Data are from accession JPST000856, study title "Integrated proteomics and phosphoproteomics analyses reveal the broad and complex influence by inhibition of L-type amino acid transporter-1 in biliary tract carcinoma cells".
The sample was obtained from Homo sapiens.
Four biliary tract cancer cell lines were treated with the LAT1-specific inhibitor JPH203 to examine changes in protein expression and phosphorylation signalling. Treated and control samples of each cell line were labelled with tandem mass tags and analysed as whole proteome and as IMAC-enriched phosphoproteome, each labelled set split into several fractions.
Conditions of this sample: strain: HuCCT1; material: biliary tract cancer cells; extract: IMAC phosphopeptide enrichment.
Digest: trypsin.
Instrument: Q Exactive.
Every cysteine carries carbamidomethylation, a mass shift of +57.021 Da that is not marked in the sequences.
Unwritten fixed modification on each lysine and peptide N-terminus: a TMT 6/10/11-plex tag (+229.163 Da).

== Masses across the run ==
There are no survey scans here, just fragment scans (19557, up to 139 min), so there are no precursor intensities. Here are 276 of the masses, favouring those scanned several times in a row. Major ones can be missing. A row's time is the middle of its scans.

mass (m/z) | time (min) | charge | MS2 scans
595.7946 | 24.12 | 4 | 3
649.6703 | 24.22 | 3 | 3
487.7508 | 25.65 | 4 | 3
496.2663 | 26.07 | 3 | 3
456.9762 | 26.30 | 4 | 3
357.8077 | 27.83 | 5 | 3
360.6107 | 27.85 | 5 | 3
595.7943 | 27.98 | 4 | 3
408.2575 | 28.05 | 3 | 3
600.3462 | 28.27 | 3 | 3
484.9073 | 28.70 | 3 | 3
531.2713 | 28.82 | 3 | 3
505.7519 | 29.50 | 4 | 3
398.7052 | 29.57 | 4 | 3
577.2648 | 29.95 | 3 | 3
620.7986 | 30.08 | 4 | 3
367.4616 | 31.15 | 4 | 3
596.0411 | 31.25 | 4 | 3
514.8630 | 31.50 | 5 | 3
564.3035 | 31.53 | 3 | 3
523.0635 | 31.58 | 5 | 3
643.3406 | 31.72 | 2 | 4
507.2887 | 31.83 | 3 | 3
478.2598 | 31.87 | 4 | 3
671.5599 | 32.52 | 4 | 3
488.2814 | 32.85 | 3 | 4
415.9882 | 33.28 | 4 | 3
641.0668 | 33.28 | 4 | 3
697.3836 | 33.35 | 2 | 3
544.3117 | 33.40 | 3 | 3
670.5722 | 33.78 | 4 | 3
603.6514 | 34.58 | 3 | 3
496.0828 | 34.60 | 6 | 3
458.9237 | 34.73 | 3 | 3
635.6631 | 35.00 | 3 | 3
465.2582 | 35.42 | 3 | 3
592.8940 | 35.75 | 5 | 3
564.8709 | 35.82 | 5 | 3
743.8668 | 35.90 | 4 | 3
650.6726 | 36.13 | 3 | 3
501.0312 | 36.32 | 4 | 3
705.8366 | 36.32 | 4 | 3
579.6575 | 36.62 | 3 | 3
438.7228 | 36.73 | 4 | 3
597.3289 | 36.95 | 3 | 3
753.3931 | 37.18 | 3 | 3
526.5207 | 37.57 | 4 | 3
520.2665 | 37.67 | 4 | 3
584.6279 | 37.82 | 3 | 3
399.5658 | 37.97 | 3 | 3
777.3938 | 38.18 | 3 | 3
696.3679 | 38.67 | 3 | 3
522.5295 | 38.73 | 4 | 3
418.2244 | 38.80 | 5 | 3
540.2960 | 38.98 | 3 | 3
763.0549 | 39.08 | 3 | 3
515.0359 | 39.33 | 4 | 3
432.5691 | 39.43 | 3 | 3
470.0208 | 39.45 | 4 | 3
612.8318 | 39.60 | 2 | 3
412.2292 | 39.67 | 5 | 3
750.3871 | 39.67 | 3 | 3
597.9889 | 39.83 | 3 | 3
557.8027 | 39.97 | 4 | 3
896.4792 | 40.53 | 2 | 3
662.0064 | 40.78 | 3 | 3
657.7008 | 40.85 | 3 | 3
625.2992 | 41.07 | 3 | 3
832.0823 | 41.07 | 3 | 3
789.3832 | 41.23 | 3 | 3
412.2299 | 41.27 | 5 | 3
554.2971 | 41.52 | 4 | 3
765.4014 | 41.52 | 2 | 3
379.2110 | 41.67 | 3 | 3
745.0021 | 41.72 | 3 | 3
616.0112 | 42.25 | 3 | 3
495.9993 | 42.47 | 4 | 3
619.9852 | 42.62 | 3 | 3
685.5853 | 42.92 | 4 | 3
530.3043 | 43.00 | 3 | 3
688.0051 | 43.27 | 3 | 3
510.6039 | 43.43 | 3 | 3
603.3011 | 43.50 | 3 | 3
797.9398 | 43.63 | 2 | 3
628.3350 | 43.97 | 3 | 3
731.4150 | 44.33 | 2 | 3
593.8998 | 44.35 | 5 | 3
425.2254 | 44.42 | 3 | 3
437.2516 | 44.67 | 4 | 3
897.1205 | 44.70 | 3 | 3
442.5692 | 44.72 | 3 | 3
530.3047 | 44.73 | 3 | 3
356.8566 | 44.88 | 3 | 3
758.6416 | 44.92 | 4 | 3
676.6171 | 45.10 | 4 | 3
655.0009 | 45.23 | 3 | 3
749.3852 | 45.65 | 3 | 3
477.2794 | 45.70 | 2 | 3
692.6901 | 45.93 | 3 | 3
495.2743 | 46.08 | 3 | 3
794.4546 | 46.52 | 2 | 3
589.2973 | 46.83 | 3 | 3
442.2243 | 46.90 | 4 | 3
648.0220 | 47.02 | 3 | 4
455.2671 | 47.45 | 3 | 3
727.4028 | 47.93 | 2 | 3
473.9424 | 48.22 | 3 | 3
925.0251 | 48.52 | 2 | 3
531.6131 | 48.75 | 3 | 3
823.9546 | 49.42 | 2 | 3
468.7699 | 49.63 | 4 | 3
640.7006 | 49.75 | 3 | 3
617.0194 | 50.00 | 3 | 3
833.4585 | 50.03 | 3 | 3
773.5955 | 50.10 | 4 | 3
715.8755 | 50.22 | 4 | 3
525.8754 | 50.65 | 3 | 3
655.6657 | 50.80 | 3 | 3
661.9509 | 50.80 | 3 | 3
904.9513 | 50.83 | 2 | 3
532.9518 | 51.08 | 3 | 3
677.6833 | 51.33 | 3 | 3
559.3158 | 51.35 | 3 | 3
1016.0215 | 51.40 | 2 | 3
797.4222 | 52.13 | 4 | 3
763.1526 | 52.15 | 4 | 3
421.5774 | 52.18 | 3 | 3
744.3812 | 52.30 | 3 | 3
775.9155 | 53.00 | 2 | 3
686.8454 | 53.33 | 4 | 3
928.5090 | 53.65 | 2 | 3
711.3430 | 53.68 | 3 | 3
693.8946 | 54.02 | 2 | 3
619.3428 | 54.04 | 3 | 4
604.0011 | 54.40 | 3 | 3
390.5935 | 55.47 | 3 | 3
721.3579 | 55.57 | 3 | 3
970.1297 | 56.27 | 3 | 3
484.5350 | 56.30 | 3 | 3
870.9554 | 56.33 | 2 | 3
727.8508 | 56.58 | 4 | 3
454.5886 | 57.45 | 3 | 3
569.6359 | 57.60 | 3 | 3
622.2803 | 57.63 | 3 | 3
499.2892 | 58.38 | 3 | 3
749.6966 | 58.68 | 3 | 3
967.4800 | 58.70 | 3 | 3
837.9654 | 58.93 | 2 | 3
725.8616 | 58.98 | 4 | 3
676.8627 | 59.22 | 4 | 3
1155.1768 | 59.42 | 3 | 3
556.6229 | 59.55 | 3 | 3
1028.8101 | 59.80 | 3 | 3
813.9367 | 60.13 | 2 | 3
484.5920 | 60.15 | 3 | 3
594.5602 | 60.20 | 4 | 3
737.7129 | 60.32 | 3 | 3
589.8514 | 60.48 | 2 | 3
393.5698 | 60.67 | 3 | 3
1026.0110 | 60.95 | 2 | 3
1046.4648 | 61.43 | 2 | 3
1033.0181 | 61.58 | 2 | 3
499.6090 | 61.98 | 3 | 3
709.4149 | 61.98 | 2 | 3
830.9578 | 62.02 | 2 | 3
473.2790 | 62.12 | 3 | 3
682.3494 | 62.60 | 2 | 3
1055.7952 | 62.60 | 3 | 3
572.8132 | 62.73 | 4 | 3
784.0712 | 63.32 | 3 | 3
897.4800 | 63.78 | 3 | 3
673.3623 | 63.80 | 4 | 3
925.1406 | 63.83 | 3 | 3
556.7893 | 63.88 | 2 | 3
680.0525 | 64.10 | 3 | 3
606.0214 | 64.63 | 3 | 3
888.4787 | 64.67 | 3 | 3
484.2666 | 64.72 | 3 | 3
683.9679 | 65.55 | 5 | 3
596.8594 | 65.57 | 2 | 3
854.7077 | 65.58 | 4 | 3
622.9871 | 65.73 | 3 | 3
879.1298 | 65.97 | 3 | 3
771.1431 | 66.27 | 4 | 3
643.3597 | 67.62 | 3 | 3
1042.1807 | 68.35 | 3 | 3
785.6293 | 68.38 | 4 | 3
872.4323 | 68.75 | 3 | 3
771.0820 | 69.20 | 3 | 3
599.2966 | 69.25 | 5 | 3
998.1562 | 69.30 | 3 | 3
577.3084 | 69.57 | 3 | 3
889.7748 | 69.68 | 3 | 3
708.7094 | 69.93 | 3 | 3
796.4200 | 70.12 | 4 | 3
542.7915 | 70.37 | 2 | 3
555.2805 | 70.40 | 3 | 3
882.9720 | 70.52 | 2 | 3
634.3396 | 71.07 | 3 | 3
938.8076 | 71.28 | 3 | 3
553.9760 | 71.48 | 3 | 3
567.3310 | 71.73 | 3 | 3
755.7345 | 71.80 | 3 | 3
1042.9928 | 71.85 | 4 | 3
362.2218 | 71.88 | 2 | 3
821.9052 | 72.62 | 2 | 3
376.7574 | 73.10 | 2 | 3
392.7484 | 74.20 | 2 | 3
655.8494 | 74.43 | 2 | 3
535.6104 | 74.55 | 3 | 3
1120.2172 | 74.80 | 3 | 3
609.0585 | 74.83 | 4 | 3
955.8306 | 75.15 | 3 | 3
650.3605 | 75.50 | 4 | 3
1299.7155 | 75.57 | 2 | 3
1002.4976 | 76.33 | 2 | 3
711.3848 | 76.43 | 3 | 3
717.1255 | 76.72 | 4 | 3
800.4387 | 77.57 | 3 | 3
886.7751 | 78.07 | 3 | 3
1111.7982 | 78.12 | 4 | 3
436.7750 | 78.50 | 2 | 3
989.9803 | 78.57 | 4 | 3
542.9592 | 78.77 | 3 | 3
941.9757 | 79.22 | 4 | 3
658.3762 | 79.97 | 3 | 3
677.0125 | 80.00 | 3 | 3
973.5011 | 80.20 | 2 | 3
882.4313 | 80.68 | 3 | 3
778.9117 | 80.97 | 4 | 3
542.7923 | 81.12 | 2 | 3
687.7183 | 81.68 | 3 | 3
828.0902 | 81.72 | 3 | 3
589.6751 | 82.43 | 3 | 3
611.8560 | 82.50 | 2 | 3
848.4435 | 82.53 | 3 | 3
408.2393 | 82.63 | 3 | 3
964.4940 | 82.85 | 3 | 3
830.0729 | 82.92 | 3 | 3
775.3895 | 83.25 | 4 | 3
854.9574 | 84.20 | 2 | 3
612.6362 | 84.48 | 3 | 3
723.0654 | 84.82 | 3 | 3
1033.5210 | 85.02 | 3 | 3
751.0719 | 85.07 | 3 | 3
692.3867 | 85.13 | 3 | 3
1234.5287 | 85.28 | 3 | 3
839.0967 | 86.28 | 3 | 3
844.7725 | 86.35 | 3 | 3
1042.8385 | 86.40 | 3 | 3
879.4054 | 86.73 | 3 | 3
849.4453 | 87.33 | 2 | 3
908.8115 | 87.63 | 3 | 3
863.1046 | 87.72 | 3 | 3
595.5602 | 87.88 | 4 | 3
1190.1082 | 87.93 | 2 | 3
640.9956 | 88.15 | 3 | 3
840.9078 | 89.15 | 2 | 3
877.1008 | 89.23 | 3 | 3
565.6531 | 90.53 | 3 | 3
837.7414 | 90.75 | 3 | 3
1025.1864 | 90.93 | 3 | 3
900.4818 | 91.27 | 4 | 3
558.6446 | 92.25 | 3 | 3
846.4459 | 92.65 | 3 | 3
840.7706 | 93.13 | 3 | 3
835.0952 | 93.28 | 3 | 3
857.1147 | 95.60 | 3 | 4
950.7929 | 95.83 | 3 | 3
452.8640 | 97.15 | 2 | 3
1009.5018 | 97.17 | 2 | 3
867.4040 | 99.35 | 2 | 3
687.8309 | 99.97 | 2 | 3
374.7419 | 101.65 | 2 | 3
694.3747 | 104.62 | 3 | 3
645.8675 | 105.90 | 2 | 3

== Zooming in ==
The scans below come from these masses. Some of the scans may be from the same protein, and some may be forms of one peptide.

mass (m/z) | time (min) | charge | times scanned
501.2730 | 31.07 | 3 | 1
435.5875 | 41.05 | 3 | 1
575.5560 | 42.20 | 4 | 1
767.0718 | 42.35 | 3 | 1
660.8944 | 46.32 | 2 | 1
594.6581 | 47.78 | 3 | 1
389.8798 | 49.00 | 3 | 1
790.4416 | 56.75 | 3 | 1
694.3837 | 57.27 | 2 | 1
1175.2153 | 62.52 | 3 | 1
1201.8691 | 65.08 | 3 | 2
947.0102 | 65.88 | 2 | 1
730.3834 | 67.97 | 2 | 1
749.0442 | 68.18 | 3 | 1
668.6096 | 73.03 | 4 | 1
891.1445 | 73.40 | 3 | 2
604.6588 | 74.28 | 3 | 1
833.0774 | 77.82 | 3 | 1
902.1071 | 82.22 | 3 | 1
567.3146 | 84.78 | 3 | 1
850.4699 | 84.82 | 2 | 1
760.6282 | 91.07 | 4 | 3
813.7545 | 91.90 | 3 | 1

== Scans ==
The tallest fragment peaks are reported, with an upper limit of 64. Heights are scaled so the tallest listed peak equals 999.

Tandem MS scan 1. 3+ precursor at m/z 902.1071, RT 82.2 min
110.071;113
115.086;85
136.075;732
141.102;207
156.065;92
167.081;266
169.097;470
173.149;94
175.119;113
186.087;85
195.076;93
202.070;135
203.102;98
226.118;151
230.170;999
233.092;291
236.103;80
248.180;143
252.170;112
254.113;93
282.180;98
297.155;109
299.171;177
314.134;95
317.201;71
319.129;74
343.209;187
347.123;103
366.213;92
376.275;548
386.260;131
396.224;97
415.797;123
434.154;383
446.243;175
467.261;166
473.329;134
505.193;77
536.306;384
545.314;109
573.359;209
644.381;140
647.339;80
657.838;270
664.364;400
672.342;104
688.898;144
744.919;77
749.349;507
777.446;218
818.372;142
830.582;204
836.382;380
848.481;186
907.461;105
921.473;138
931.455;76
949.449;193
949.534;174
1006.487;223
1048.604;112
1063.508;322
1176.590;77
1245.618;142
Interpretation: SESTDSLGGLS[+79.9663]PSEVTAIQCK
Conf.: 0.90
Not ruled out: SESTDSLGGLSPS[+79.9663]EVTAIQCK, 0.05
The site of the modification is ambiguous.
Protein: Germinal-center associated nuclear protein (MCM3AP, O60318)
Fragment annotation for the first candidate:
376.275 y_1 +K
536.306 y_2 +C
664.364 y_3 +Q
777.446 y_4 +I
848.481 y_5 +A
949.534 y_6 +T
1048.604 y_7 +V
317.201 b_1 +S
446.243 b_2 +E
749.349 b_5 +STD
836.382 b_6 +S
1006.487 b_8 +LG
1063.508 b_9 +G
1176.590 b_10 +L
647.339 y_3-NH3
818.372 b_6-H2O
931.455 b_7-H2O
1245.618 b_11-H3PO4
314.134 internal PSE
230.170 whole tag

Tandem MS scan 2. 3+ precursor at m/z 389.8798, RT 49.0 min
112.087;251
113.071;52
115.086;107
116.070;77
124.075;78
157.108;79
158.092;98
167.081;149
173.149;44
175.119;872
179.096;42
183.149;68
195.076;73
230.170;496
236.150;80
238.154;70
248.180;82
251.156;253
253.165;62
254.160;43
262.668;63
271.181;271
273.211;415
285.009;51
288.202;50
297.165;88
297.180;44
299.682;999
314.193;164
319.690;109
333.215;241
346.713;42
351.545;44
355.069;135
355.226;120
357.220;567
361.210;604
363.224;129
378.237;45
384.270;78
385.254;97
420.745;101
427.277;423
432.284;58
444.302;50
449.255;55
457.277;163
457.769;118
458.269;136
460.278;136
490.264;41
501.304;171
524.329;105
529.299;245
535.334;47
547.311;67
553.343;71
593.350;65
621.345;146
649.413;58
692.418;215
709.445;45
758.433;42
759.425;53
Interpretation: MVS[+79.9663]PLRR
Conf.: 0.99
Protein: CREB-regulated transcription coactivator 2 (CRTC2, Q53ET0)
Fragment annotation:
175.119 y_1 +R
444.302 y_3 +LR
271.181 y_4²⁺ +P
361.210 b_1 +M
460.278 b_2 +V
157.108 y_1-H2O
158.092 y_1-NH3
314.193 y_2-NH3
427.277 y_3-NH3
524.329 y_4-NH3
262.668 y_4-NH3²⁺
709.445 y_6-H3PO4
355.226 y_6-H3PO4²⁺
529.299 b_3-H3PO4
333.215 a_1
432.284 a_2
357.220 precursor-H3PO4³⁺
112.087 imm. R-NH3
230.170 whole tag

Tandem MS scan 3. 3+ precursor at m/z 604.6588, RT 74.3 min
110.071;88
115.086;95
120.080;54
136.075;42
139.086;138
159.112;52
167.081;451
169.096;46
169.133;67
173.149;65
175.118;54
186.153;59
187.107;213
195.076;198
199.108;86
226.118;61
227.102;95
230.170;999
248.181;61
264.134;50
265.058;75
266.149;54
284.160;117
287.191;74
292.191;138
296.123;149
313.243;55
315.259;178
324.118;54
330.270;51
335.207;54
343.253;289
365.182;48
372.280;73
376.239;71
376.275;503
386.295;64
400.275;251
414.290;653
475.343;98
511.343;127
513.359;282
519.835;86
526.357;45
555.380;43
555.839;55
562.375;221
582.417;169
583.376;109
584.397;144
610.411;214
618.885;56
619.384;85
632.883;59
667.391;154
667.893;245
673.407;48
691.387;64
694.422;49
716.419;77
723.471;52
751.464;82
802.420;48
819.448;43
Interpretation: GLLAQGLRPES[+79.9663]PPPA
Conf.: 0.99
Protein: Protein Niban 2 (NIBAN2, Q96TA1)
Fragment annotation:
187.107 y_2 +PA
284.160 y_3 +P
287.191 b_1 +G
400.275 b_2 +L
513.359 b_3 +L
584.397 b_4 +A
519.835 b_8²⁺
632.883 b_10²⁺ +PE
169.096 y_2-H2O
266.149 y_3-H2O
751.464 b_6-H2O
667.391 b_11-H3PO4²⁺
372.280 a_2
230.170 whole tag
667.893 b_11-H3PO4²⁺+i

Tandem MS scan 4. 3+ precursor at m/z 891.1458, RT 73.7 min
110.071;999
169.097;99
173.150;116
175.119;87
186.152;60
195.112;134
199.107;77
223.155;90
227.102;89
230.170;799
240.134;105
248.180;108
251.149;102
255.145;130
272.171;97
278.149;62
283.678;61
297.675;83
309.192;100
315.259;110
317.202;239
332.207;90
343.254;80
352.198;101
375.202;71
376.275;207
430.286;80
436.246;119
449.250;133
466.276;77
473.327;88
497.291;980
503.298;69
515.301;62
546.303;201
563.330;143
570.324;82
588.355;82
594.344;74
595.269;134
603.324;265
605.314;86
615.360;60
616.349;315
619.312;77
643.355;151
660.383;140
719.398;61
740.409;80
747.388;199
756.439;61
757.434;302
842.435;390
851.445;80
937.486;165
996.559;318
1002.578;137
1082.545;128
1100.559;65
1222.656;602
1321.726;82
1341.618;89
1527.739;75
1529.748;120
Interpretation: SPT[+79.9663]PPPTLHLVPEPAAPPPPPPR
Conf.: 0.95
Protein: BRD4-interacting chromatin-remodeling complex-associated protein (BICRA, Q9NZM4)
Fragment annotation:
175.119 y_1 +R
272.171 y_2 +P
466.276 y_4 +PP
563.330 y_5 +P
660.383 y_6 +P
757.434 y_7 +P
996.559 y_10 +PAA
1222.656 y_12 +PE
1321.726 y_13 +V
317.202 b_1 +S
595.269 b_3 +PT[+79.9663]
1100.559 b_8
619.312 b_9²⁺ +H
255.145 y_2-NH3
352.198 y_3-NH3
449.250 y_4-NH3
546.303 y_5-NH3
643.355 y_6-NH3
740.409 y_7-NH3
603.324 y_12-NH3²⁺
497.291 b_3-H3PO4
594.344 b_4-H3PO4
1002.578 b_8-H3PO4
1082.545 b_8-H2O
570.324 b_9-H3PO4²⁺
169.097 internal PA
195.112 internal PP
199.107 internal PT
223.155 internal LH-CO
227.102 internal PE
240.134 internal PAA
251.149 internal LH
110.071 imm. H
230.170 whole tag

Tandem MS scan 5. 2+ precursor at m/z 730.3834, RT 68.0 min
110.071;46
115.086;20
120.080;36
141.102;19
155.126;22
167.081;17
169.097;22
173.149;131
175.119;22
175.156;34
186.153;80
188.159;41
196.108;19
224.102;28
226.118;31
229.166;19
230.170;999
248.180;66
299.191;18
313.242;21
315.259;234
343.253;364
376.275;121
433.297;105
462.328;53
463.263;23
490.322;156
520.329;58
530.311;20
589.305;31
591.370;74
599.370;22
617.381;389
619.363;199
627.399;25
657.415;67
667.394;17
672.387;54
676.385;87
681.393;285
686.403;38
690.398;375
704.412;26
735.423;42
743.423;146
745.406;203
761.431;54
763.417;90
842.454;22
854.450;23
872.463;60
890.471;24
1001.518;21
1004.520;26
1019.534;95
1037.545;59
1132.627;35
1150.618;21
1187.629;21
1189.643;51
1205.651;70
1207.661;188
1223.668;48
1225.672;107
Interpretation: LFEGS[+79.9663]PSGK
Conf.: 0.99
Protein: Centrosomal protein of 131 kDa (CEP131, Q9UPN4)
Fragment annotation:
376.275 y_1 +K
433.297 y_2 +G
520.329 y_3 +S
617.381 y_4 +P
343.253 b_1 +L
490.322 b_2 +F
619.363 b_3 +E
676.385 b_4 +G
599.370 y_4-H2O
686.403 y_5-H3PO4
743.423 y_6-H3PO4
872.463 y_7-H3PO4
1019.534 y_8-H3PO4
745.406 b_5-H3PO4
842.454 b_6-H3PO4
315.259 a_1
462.328 a_2
591.370 a_3
681.393 precursor-H3PO4²⁺
120.080 imm. F
230.170 whole tag

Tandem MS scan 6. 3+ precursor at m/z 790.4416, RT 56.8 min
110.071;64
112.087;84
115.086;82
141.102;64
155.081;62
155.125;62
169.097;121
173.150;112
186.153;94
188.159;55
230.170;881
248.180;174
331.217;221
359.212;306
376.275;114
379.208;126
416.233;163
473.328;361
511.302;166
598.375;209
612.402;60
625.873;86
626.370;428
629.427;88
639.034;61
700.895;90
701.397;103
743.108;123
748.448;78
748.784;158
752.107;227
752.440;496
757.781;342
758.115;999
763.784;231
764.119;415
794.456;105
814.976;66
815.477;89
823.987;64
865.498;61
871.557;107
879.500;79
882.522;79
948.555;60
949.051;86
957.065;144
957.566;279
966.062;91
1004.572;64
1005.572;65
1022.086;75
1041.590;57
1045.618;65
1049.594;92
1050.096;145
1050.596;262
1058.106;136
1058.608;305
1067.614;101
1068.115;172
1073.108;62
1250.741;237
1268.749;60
Interpretation: EGPLPAARPAGAT[+79.9663]LERPK
Conf.: 0.99
Protein: Receptor tyrosine-protein kinase erbB-2 (ERBB2, P04626)
Fragment annotation:
376.275 y_1 +K
473.328 y_2 +P
629.427 y_3 +R
871.557 y_5 +LE
359.212 b_1 +E
416.233 b_2 +G
626.370 b_4 +PL
794.456 b_6 +PA
865.498 b_7 +A
511.302 b_8²⁺ +R
612.402 y_3-NH3
1250.741 y_10-H3PO4
625.873 y_10-H3PO4²⁺
957.065 y_17-H3PO4²⁺
1004.572 b_8-NH3
700.895 b_13-H3PO4²⁺
331.217 a_1
598.375 a_4
757.781 precursor-H3PO4³⁺
112.087 imm. R-NH3
230.170 whole tag
701.397 b_13-H3PO4²⁺+i
957.566 y_17-H3PO4²⁺+i
1005.572 b_8-NH3+i

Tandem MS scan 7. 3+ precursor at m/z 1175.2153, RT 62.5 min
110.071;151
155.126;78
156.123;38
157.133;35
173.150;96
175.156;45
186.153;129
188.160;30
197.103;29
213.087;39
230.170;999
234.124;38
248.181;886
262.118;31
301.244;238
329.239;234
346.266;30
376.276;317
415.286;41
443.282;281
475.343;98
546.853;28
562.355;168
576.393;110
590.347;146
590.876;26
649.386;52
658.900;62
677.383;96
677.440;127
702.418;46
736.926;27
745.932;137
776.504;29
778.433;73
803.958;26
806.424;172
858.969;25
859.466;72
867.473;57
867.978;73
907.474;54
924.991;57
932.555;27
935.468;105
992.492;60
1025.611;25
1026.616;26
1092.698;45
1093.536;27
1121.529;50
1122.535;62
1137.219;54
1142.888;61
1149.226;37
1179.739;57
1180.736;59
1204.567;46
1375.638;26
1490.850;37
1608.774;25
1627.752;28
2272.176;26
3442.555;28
Interpretation: VNFSEEGET[+79.9663]EEDDQDSSHSSVTTVKAR as its M+2 isotope
Conf.: 0.20
Not ruled out: VNFSEEGETEEDDQDSSHSS[+79.9663]VTTVKAR as its M+2 isotope, 0.15; VNFSEEGETEEDDQDSSHS[+79.9663]SVTTVKAR as its M+2 isotope, 0.15; VNFSEEGETEEDDQDS[+79.9663]SHSSVTTVKAR as its M+2 isotope, 0.10; anything else, 0.40
The site of the modification is ambiguous.
Protein: Torsin-1A-interacting protein 1 (TOR1AIP1, Q5JTV8), if the peptide is right
Fragment annotation for the first candidate:
329.239 b_1 +V
443.282 b_2 +N
590.347 b_3 +F
677.383 b_4 +S
806.424 b_5 +E
935.468 b_6 +E
992.492 b_7 +G
1121.529 b_8 +E
1204.567 b_9-H3PO4
301.244 a_1
415.286 a_2
562.355 a_3
649.386 a_4
778.433 a_5
907.474 a_6
1093.536 a_8
110.071 imm. H
230.170 whole tag
1122.535 b_8+i

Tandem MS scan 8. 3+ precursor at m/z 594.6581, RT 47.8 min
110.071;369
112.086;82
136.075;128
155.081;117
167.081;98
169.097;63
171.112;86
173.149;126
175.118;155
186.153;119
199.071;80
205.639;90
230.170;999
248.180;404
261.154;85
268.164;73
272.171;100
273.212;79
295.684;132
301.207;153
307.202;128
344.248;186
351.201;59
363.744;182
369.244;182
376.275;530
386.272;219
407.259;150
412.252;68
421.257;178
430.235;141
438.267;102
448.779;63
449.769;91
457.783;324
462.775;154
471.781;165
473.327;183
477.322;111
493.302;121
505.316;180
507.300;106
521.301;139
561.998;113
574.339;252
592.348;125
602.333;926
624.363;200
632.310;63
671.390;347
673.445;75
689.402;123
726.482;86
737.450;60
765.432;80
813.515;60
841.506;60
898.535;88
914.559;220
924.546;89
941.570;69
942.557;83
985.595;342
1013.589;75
Interpretation: RPASLSTAPS[+79.9663]EK
Conf.: 0.90
Not ruled out: RPASLST[+79.9663]APSEK, 0.05
The site of the modification is ambiguous.
Protein: Centrosomal protein of 131 kDa (CEP131, Q9UPN4)
Fragment annotation for the first candidate:
376.275 y_1 +K
505.316 y_2 +E
386.272 b_1 +R
841.506 b_6
421.257 b_6²⁺
942.557 b_7 +T
471.781 b_7²⁺
1013.589 b_8 +A
507.300 b_8²⁺
574.339 y_3-H3PO4
671.390 y_4-H3PO4
624.363 b_4-NH3
737.450 b_5-NH3
412.252 b_6-H2O²⁺
924.546 b_7-H2O
462.775 b_7-H2O²⁺
813.515 a_6
914.559 a_7
985.595 a_8
561.998 precursor-H3PO4³⁺
112.086 imm. R-NH3
230.170 whole tag

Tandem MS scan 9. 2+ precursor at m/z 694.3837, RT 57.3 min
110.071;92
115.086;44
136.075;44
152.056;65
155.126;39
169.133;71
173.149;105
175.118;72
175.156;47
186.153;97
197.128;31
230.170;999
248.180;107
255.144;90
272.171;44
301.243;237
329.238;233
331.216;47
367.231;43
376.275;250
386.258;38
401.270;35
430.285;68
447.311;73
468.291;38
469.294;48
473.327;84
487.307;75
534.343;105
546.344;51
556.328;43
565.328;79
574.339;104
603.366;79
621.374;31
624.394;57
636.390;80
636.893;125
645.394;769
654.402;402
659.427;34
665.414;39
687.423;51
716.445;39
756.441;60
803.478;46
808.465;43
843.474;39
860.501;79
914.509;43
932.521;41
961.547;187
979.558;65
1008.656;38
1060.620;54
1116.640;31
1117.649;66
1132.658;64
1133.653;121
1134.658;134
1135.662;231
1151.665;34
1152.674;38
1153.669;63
Interpretation: VTGSLS[+79.9663]SAK
Conf.: 0.98
Protein: Flap endonuclease 1 (FEN1, P39748)
Fragment annotation:
376.275 y_1 +K
447.311 y_2 +A
534.343 y_3 +S
329.238 b_1 +V
430.285 b_2 +T
487.307 b_3 +G
574.339 b_4 +S
687.423 b_5 +L
603.366 y_4-H3PO4
716.445 y_5-H3PO4
803.478 y_6-H3PO4
860.501 y_7-H3PO4
961.547 y_8-H3PO4
469.294 b_3-H2O
556.328 b_4-H2O
756.441 b_6-H3PO4
843.474 b_7-H3PO4
914.509 b_8-H3PO4
301.243 a_1
546.344 a_4
659.427 a_5
645.394 precursor-H3PO4²⁺
230.170 whole tag

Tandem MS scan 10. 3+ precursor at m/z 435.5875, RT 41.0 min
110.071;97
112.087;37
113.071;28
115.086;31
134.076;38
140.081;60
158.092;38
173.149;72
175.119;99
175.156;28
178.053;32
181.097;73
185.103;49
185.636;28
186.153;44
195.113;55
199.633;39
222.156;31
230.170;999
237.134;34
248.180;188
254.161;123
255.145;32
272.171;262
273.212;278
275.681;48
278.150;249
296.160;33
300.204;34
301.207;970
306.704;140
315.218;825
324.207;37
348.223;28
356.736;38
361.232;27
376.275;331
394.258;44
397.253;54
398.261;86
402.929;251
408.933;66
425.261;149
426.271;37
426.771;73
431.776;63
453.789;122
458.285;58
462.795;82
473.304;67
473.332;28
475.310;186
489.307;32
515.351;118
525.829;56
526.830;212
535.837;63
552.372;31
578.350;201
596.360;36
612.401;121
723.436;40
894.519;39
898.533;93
Interpretation: APPT[+79.9663]PRK
Conf.: 0.75
Not ruled out: anything else, 0.25
Protein: PHD finger protein 10 (PHF10, Q8WUB8), if the peptide is right
Fragment annotation:
376.275 y_1 +K
315.218 y_3²⁺ +PR
301.207 b_1 +A
398.261 b_2 +P
515.351 y_2-NH3
612.401 y_3-NH3
306.704 y_3-NH3²⁺
356.736 y_4-H3PO4²⁺
453.789 y_6-H3PO4²⁺
578.350 b_4-H3PO4
273.212 a_1
402.929 precursor-H3PO4³⁺
195.113 internal PP
254.161 internal PR
112.087 imm. R-NH3
230.170 whole tag

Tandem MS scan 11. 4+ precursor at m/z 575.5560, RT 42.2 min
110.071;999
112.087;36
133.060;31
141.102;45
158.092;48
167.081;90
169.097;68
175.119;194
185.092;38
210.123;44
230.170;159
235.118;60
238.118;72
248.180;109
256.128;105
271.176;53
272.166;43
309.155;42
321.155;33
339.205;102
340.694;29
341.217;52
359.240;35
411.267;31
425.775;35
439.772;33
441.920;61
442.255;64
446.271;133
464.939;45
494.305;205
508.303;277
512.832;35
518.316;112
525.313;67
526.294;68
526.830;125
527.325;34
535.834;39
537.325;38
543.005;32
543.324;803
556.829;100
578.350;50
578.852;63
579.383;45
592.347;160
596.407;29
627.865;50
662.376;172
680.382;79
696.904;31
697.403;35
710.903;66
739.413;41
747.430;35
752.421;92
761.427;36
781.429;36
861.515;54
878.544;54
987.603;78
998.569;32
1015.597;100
Interpretation: PIRPGQHPAAS[+79.9663]PTHPSAIR
Conf.: 0.99
Protein: Kinesin-1 heavy chain (KIF5B, P33176)
Fragment annotation:
175.119 y_1 +R
359.240 y_3 +AI
446.271 y_4 +S
543.324 y_5 +P
272.166 y_5²⁺
680.382 y_6 +H
340.694 y_6²⁺
781.429 y_7 +T
596.407 b_3 +PIR
878.544 b_6 +PGQ
439.772 b_6²⁺
1015.597 b_7 +H
508.303 b_7²⁺
339.205 b_7³⁺
556.829 b_8²⁺ +P
592.347 b_9²⁺ +A
627.865 b_10²⁺ +A
158.092 y_1-NH3
271.176 y_2-NH3
525.313 y_5-H2O
526.294 y_5-NH3
662.376 y_6-H2O
579.383 b_3-NH3
861.515 b_6-NH3
998.569 b_7-NH3
710.903 b_12-H3PO4²⁺
761.427 b_13-H3PO4²⁺
987.603 a_7
141.102 internal PA-CO
167.081 internal PS-H2O
169.097 internal PA
185.092 internal PS
235.118 internal HP
238.118 internal PSA-H2O
256.128 internal PSA
110.071 imm. H
112.087 imm. R-NH3
230.170 whole tag

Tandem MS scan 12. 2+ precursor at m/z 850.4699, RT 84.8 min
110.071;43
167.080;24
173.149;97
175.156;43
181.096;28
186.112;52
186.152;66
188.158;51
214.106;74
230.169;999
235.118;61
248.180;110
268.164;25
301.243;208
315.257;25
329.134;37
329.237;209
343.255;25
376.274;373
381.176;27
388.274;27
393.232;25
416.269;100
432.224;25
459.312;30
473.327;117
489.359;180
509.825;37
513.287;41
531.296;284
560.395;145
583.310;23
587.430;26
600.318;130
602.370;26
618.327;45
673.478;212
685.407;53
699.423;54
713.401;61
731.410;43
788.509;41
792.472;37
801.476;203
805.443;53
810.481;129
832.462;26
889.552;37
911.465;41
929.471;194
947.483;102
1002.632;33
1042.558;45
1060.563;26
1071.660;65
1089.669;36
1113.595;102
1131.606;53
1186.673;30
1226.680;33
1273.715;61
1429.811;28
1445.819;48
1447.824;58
Interpretation: VSDS[+79.9663]LTDLALK
Conf.: 0.70
Not ruled out: VSDSLT[+79.9663]DLALK, 0.25
The site of the modification is ambiguous.
Protein: Activating signal cointegrator 1 complex subunit 3 (ASCC3, Q8N3C0)
Fragment annotation for the first candidate:
376.274 y_1 +K
489.359 y_2 +L
560.395 y_3 +A
673.478 y_4 +L
788.509 y_5 +D
889.552 y_6 +T
1002.632 y_7 +L
329.237 b_1 +V
416.269 b_2 +S
531.296 b_3 +D
1071.660 y_8-H3PO4
1273.715 y_10-H3PO4
513.287 b_3-H2O
600.318 b_4-H3PO4
713.401 b_5-H3PO4
929.471 b_7-H3PO4
1042.558 b_8-H3PO4
1113.595 b_9-H3PO4
1226.680 b_10-H3PO4
301.243 a_1
388.274 a_2
801.476 precursor-H3PO4²⁺
230.169 whole tag

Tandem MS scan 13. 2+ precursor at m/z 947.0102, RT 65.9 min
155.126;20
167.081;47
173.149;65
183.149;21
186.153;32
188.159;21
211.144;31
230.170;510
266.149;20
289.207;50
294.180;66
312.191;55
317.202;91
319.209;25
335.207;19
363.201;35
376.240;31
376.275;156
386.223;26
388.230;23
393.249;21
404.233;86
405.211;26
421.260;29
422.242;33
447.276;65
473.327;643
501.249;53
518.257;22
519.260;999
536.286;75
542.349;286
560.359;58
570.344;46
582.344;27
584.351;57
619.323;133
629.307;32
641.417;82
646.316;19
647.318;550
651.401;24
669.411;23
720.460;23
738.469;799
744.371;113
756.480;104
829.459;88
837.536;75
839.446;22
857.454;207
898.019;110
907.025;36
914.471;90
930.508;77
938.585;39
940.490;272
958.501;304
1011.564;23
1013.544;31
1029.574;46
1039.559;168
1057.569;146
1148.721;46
Interpretation: SSDQPLTVPVS[+79.9663]PK
Conf.: 0.99
Protein: Targeting protein for Xklp2 (TPX2, Q9ULW0)
Fragment annotation:
376.275 y_1 +K
473.327 y_2 +P
317.202 b_1 +S
404.233 b_2 +S
519.260 b_3 +D
647.318 b_4 +Q
744.371 b_5 +P
857.454 b_6 +L
958.501 b_7 +T
1057.569 b_8 +V
542.349 y_3-H3PO4
641.417 y_4-H3PO4
738.469 y_5-H3PO4
837.536 y_6-H3PO4
938.585 y_7-H3PO4
1148.721 y_9-H3PO4
386.223 b_2-H2O
501.249 b_3-H2O
629.307 b_4-H2O
839.446 b_6-H2O
940.490 b_7-H2O
1039.559 b_8-H2O
289.207 a_1
376.240 a_2
619.323 a_4
829.459 a_6
930.508 a_7
1029.574 a_8
898.019 precursor-H3PO4²⁺
183.149 internal PL-CO
211.144 internal PL
294.180 internal PLT-H2O
312.191 internal PLT
230.170 whole tag

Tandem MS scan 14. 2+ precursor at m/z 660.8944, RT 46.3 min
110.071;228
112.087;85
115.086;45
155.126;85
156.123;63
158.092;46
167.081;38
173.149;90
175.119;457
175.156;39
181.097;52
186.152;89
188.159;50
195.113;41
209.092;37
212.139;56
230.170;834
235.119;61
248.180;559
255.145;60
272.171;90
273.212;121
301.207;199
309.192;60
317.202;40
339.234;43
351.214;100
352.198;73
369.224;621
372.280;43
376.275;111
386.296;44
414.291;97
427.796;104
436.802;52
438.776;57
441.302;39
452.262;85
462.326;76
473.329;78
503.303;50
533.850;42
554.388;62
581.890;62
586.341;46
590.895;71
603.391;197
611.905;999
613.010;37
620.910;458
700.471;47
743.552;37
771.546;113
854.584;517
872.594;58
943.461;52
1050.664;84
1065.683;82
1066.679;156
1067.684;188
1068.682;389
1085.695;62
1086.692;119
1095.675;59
Interpretation: ALKT[+79.9663]PPR
Conf.: 0.99
Protein: Mitochondrial fission factor (MFF, Q9GZY8)
Fragment annotation:
175.119 y_1 +R
272.171 y_2 +P
369.224 y_3 +P
301.207 b_1 +A
414.291 b_2 +L
771.546 b_3 +K
158.092 y_1-NH3
255.145 y_2-NH3
351.214 y_3-H2O
352.198 y_3-NH3
452.262 y_4-H3PO4
854.584 b_4-H3PO4
427.796 b_4-H3PO4²⁺
273.212 a_1
386.296 a_2
743.552 a_3
611.905 precursor-H3PO4²⁺
195.113 internal PP
112.087 imm. R-NH3
230.170 whole tag

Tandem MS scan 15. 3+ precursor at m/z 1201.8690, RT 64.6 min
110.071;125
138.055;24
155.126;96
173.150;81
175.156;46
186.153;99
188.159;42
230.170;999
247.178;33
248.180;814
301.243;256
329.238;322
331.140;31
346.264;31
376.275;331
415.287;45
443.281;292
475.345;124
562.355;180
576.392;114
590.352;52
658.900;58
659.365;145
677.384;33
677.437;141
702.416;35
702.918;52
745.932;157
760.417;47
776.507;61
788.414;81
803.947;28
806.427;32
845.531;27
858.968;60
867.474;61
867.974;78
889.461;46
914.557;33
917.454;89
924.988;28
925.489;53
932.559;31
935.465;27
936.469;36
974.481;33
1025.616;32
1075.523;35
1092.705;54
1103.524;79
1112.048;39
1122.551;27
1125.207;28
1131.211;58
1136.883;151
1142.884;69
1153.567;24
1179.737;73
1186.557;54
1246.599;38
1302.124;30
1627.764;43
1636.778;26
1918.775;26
Interpretation: unassigned

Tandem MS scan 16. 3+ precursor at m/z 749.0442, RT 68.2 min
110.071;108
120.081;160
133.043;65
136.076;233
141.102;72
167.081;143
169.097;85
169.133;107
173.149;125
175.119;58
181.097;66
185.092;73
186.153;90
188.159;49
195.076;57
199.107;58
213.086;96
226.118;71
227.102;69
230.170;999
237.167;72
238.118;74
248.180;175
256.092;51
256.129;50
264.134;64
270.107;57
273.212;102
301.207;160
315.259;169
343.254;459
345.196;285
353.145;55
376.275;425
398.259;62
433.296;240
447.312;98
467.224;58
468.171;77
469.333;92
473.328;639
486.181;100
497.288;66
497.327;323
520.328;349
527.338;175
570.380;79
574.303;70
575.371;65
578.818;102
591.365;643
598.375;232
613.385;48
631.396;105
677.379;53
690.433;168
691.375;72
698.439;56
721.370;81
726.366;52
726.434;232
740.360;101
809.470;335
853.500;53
Interpretation: LPSAQT[+79.9663]PN[+0.9840]GTDYVASGK
Conf.: 0.60
Not ruled out: LPSAQT[+79.9663]PNGTDYVASGK as its M+1 isotope, 0.30
The extra dalton could be deamidation or an isotope peak.
Protein: Protein PRRC2C (PRRC2C, Q9Y520)
Fragment annotation for the first candidate:
376.275 y_1 +K
433.296 y_2 +G
520.328 y_3 +S
591.365 y_4 +A
690.433 y_5 +V
853.500 y_6 +Y
343.254 b_1 +L
527.338 b_3 +PS
598.375 b_4 +A
726.434 b_5 +Q
809.470 b_6-H3PO4
315.259 a_1
570.380 a_4
698.439 a_5
238.118 internal PSA-H2O
256.129 internal PSA
270.107 internal PN[+0.9840]G
486.181 internal PN[+0.9840]GTD
136.076 imm. Y
230.170 whole tag

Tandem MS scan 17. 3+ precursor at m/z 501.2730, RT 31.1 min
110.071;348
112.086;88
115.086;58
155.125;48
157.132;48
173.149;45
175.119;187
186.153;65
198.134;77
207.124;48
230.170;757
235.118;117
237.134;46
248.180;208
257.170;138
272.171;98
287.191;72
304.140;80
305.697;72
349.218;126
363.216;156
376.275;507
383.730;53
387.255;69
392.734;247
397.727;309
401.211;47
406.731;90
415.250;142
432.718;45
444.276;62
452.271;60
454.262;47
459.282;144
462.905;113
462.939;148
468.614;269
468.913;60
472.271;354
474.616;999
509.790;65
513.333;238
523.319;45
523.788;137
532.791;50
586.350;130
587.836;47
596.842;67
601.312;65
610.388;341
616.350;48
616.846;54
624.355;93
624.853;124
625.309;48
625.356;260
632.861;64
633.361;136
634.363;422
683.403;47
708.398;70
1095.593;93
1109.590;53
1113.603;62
Interpretation: GQGPRS[+79.9663]PHK
Conf.: 0.99
Protein: Nucleolar protein 9 (NOP9, Q86U38)
Fragment annotation:
376.275 y_1 +K
513.333 y_2 +H
257.170 y_2²⁺
610.388 y_3 +P
305.697 y_3²⁺
287.191 b_1 +G
415.250 b_2 +Q
472.271 b_3 +G
363.216 b_5²⁺ +PR
454.262 b_3-H2O
708.398 b_5-NH3
397.727 b_6-H3PO4²⁺
387.255 a_2
444.276 a_3
468.614 precursor-H3PO4³⁺
110.071 imm. H
112.086 imm. R-NH3
230.170 whole tag

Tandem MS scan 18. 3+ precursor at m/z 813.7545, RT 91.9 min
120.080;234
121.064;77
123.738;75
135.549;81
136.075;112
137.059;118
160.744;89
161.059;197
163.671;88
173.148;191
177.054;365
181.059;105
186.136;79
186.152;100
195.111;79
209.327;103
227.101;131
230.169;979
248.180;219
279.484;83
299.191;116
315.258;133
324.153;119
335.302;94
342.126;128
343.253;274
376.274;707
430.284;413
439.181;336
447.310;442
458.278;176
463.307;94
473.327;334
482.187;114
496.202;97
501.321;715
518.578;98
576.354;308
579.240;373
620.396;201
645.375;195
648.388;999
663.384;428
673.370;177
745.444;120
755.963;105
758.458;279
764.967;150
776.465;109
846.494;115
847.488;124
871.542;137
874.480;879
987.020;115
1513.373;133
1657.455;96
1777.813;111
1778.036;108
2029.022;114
Interpretation: LSAFPEPPEDGT[+79.9663]LLSEAK
Conf.: 0.65
Not ruled out: LSAFPEPPEDGTLLS[+79.9663]EAK, 0.30
The site of the modification is ambiguous.
Protein: Centrosomal protein of 131 kDa (CEP131, Q9UPN4)
Fragment annotation for the first candidate:
376.274 y_1 +K
447.310 y_2 +A
576.354 y_3 +E
663.384 y_4 +S
776.465 y_5 +L
343.253 b_1 +L
430.284 b_2 +S
501.321 b_3 +A
648.388 b_4 +F
745.444 b_5 +P
874.480 b_6 +E
645.375 y_4-H2O
758.458 y_5-H2O
871.542 y_6-H2O
315.258 a_1
473.327 a_3
620.396 a_4
846.494 a_6
195.111 internal PP
227.101 internal PE
324.153 internal PEP
342.126 internal PED
439.181 internal PPED
496.202 internal PPEDG
120.080 imm. F
230.169 whole tag

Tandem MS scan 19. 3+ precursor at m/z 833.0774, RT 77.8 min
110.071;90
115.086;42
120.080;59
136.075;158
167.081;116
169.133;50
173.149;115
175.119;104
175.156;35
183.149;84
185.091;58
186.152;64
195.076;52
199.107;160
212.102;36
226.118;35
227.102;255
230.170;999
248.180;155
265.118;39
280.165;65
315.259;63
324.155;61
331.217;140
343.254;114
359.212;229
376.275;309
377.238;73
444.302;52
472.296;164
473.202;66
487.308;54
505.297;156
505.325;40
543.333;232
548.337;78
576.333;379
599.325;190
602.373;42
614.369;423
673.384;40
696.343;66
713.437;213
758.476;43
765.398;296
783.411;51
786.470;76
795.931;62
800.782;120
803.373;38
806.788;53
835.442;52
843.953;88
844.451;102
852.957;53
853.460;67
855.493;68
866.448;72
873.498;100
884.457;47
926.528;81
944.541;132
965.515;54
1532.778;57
Interpretation: FQAPISAPEYTVT[+79.9663]PSPQQAR
Conf.: 0.45
Not ruled out: FQAPISAPEY[+79.9663]TVTPSPQQAR, 0.30; FQAPISAPEYT[+79.9663]VTPSPQQAR, 0.15
The site of the modification is ambiguous.
Protein: Mitochondrial fission factor (MFF, Q9GZY8)
Fragment annotation for the first candidate:
175.119 y_1 +R
599.325 y_5
783.411 y_7 +PS
377.238 b_1 +F
505.297 b_2 +Q
576.333 b_3 +A
673.384 b_4 +P
786.470 b_5 +I
873.498 b_6 +S
944.541 b_7 +A
765.398 y_7-H2O
866.448 y_8-H3PO4
965.515 y_9-H3PO4
855.493 b_6-H2O
926.528 b_7-H2O
548.337 a_3
758.476 a_5
120.080 imm. F
136.075 imm. Y
230.170 whole tag

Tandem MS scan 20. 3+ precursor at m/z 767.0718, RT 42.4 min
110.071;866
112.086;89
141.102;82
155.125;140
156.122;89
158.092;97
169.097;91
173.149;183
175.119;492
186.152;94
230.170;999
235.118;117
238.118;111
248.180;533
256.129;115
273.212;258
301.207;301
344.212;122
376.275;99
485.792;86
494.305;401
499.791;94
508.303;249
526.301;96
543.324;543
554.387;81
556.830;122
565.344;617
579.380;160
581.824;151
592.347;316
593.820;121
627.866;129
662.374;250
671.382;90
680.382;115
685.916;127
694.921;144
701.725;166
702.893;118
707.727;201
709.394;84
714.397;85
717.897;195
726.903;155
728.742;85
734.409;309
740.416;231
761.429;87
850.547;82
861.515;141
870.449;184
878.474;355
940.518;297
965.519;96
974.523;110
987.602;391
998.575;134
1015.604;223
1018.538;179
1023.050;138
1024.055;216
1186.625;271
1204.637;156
The same neutral mass as scan 11, in a different charge state and at about the same time. The peaks in common include scan 11's b_7, b_7²⁺, b_8²⁺, b_9²⁺, b_10²⁺, y_1, y_5 and y_6.
Interpretation: PIRPGQHPAAS[+79.9663]PTHPSAIR
Conf.: 0.85
Not ruled out: anything else, 0.15
Protein: Kinesin-1 heavy chain (KIF5B, P33176)
Fragment annotation:
175.119 y_1 +R
543.324 y_5
680.382 y_6 +H
1015.604 b_7
508.303 b_7²⁺
556.830 b_8²⁺ +P
592.347 b_9²⁺ +A
627.866 b_10²⁺ +A
158.092 y_1-NH3
526.301 y_5-NH3
662.374 y_6-H2O
1018.538 y_10-H3PO4
1186.625 y_12-H3PO4
593.820 y_12-H3PO4²⁺
579.380 b_3-NH3
861.515 b_6-NH3
998.575 b_7-NH3
499.791 b_7-NH3²⁺
761.429 b_13-H3PO4²⁺
987.602 a_7
734.409 precursor-H3PO4³⁺
141.102 internal PA-CO
169.097 internal PA
235.118 internal HP
238.118 internal PSA-H2O
256.129 internal PSA
110.071 imm. H
112.086 imm. R-NH3
230.170 whole tag

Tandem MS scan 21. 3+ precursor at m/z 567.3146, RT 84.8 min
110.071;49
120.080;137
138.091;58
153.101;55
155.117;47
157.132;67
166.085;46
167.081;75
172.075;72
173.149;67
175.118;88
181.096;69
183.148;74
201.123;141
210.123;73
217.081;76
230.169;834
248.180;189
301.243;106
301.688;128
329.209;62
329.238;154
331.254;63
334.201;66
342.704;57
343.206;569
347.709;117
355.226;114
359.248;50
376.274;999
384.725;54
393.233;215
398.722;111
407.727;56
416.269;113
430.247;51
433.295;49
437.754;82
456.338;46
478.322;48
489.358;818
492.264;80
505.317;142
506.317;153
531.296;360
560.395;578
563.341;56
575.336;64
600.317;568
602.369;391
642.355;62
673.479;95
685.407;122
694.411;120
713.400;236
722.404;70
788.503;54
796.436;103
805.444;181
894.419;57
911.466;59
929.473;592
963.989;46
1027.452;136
Interpretation: VSDS[+79.9663]LTDLALK
Conf.: 0.95
Protein: Activating signal cointegrator 1 complex subunit 3 (ASCC3, Q8N3C0)
Fragment annotation:
376.274 y_1 +K
489.358 y_2 +L
560.395 y_3 +A
673.479 y_4 +L
788.503 y_5 +D
329.238 b_1 +V
416.269 b_2 +S
531.296 b_3 +D
1027.452 b_7
359.248 y_1-NH3
600.317 b_4-H3PO4
713.400 b_5-H3PO4
894.419 b_6-H2O
929.473 b_7-H3PO4
301.243 a_1
217.081 internal TD
230.169 whole tag

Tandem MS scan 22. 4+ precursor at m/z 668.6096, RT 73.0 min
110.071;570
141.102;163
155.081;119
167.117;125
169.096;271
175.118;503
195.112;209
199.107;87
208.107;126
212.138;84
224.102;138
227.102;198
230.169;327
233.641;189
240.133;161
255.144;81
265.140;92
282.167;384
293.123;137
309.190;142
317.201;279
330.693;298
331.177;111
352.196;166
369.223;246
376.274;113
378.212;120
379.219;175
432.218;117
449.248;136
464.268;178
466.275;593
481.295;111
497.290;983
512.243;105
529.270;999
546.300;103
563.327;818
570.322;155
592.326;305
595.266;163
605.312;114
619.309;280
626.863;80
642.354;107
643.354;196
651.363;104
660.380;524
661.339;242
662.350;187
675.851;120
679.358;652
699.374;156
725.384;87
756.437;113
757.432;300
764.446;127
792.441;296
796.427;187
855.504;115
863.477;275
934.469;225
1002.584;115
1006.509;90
Same neutral mass as scan 4, in a different charge state. Shared peaks include that scan's b_1, b_3, b_9²⁺, y_1, y_4, y_5, y_6 and y_7.
Interpretation: SPT[+79.9663]PPPTLHLVPEPAAPPPPPPR
Conf.: 0.98
Protein: BRD4-interacting chromatin-remodeling complex-associated protein (BICRA, Q9NZM4)
Fragment annotation:
175.118 y_1 +R
369.223 y_3 +PP
466.275 y_4 +P
233.641 y_4²⁺
563.327 y_5 +P
282.167 y_5²⁺
660.380 y_6 +P
330.693 y_6²⁺
757.432 y_7 +P
379.219 y_7²⁺
317.201 b_1 +S
595.266 b_3 +PT[+79.9663]
619.309 b_9²⁺
675.851 b_10²⁺ +L
725.384 b_11²⁺ +V
255.144 y_2-NH3
352.196 y_3-NH3
449.248 y_4-NH3
546.300 y_5-NH3
643.354 y_6-NH3
497.290 b_3-H3PO4
1002.584 b_8-H3PO4
570.322 b_9-H3PO4²⁺
626.863 b_10-H3PO4²⁺
141.102 internal PA-CO
167.117 internal PP-CO
169.096 internal PA
195.112 internal PP
199.107 internal PT
227.102 internal PE
240.133 internal PAA
110.071 imm. H
230.169 whole tag

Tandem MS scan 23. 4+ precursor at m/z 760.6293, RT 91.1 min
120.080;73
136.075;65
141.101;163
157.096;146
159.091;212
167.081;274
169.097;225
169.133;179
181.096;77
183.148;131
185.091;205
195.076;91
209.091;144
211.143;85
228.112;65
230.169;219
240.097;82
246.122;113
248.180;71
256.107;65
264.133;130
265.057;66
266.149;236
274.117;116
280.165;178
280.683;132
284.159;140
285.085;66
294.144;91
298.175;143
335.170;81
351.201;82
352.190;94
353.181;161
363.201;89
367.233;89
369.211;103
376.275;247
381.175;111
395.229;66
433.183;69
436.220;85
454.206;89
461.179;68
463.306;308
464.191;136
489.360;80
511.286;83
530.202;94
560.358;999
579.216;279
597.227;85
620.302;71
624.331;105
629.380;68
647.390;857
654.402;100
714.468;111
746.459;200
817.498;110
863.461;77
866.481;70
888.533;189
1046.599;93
Interpretation: unknown

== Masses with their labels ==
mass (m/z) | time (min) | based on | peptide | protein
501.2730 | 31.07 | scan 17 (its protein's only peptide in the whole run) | GQGPRS[+79.9663]PHK | NOP9 (rests on one peptide)
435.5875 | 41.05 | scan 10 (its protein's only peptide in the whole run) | APPT[+79.9663]PRK (uncertain) | PHF10, if the peptide is right (rests on one peptide)
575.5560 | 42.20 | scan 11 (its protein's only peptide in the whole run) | PIRPGQHPAAS[+79.9663]PTHPSAIR | KIF5B (rests on one peptide)
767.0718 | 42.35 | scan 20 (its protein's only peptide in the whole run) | PIRPGQHPAAS[+79.9663]PTHPSAIR | KIF5B (rests on one peptide)
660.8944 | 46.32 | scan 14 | ALKT[+79.9663]PPR | MFF
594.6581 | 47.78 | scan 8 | RPASLSTAPS[+79.9663]EK (site uncertain) | CEP131
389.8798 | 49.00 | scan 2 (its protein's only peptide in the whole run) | MVS[+79.9663]PLRR | CRTC2 (rests on one peptide)
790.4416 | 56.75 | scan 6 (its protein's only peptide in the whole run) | EGPLPAARPAGAT[+79.9663]LERPK | ERBB2 (rests on one peptide)
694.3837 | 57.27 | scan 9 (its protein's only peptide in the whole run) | VTGSLS[+79.9663]SAK | FEN1 (rests on one peptide)
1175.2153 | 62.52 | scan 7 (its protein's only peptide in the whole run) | VNFSEEGET[+79.9663]EEDDQDSSHSSVTTVKAR as its M+2 isotope (only a guess) | TOR1AIP1, if the peptide is right (rests on one peptide)
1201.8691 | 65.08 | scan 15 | unknown | -
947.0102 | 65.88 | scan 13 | SSDQPLTVPVS[+79.9663]PK | TPX2
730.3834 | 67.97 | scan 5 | LFEGS[+79.9663]PSGK | CEP131
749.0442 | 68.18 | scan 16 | LPSAQT[+79.9663]PN[+0.9840]GTDYVASGK (uncertain) | PRRC2C
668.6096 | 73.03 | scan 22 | SPT[+79.9663]PPPTLHLVPEPAAPPPPPPR | BICRA
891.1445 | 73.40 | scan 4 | SPT[+79.9663]PPPTLHLVPEPAAPPPPPPR | BICRA
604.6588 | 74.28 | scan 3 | GLLAQGLRPES[+79.9663]PPPA | NIBAN2
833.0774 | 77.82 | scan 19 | FQAPISAPEYTVT[+79.9663]PSPQQAR (site uncertain) | MFF
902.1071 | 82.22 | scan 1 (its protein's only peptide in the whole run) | SESTDSLGGLS[+79.9663]PSEVTAIQCK (site uncertain) | MCM3AP (rests on one peptide)
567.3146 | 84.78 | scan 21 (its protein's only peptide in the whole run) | VSDS[+79.9663]LTDLALK | ASCC3 (rests on one peptide)
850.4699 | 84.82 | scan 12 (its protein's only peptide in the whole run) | VSDS[+79.9663]LTDLALK (site uncertain) | ASCC3 (rests on one peptide)
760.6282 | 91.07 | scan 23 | unknown | -
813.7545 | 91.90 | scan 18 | LSAFPEPPEDGT[+79.9663]LLSEAK (site uncertain) | CEP131

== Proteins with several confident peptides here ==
- Scans 5, 8 and 18: 3 peptides of Centrosomal protein of 131 kDa (CEP131, Q9UPN4). These scans cover residues 101-109, 111-122 and 511-528 of its 1083 residues.
- Scans 14 and 19: 2 peptides of Mitochondrial fission factor (MFF, Q9GZY8). These scans cover residues 112-118 and 188-207 of its 342 residues.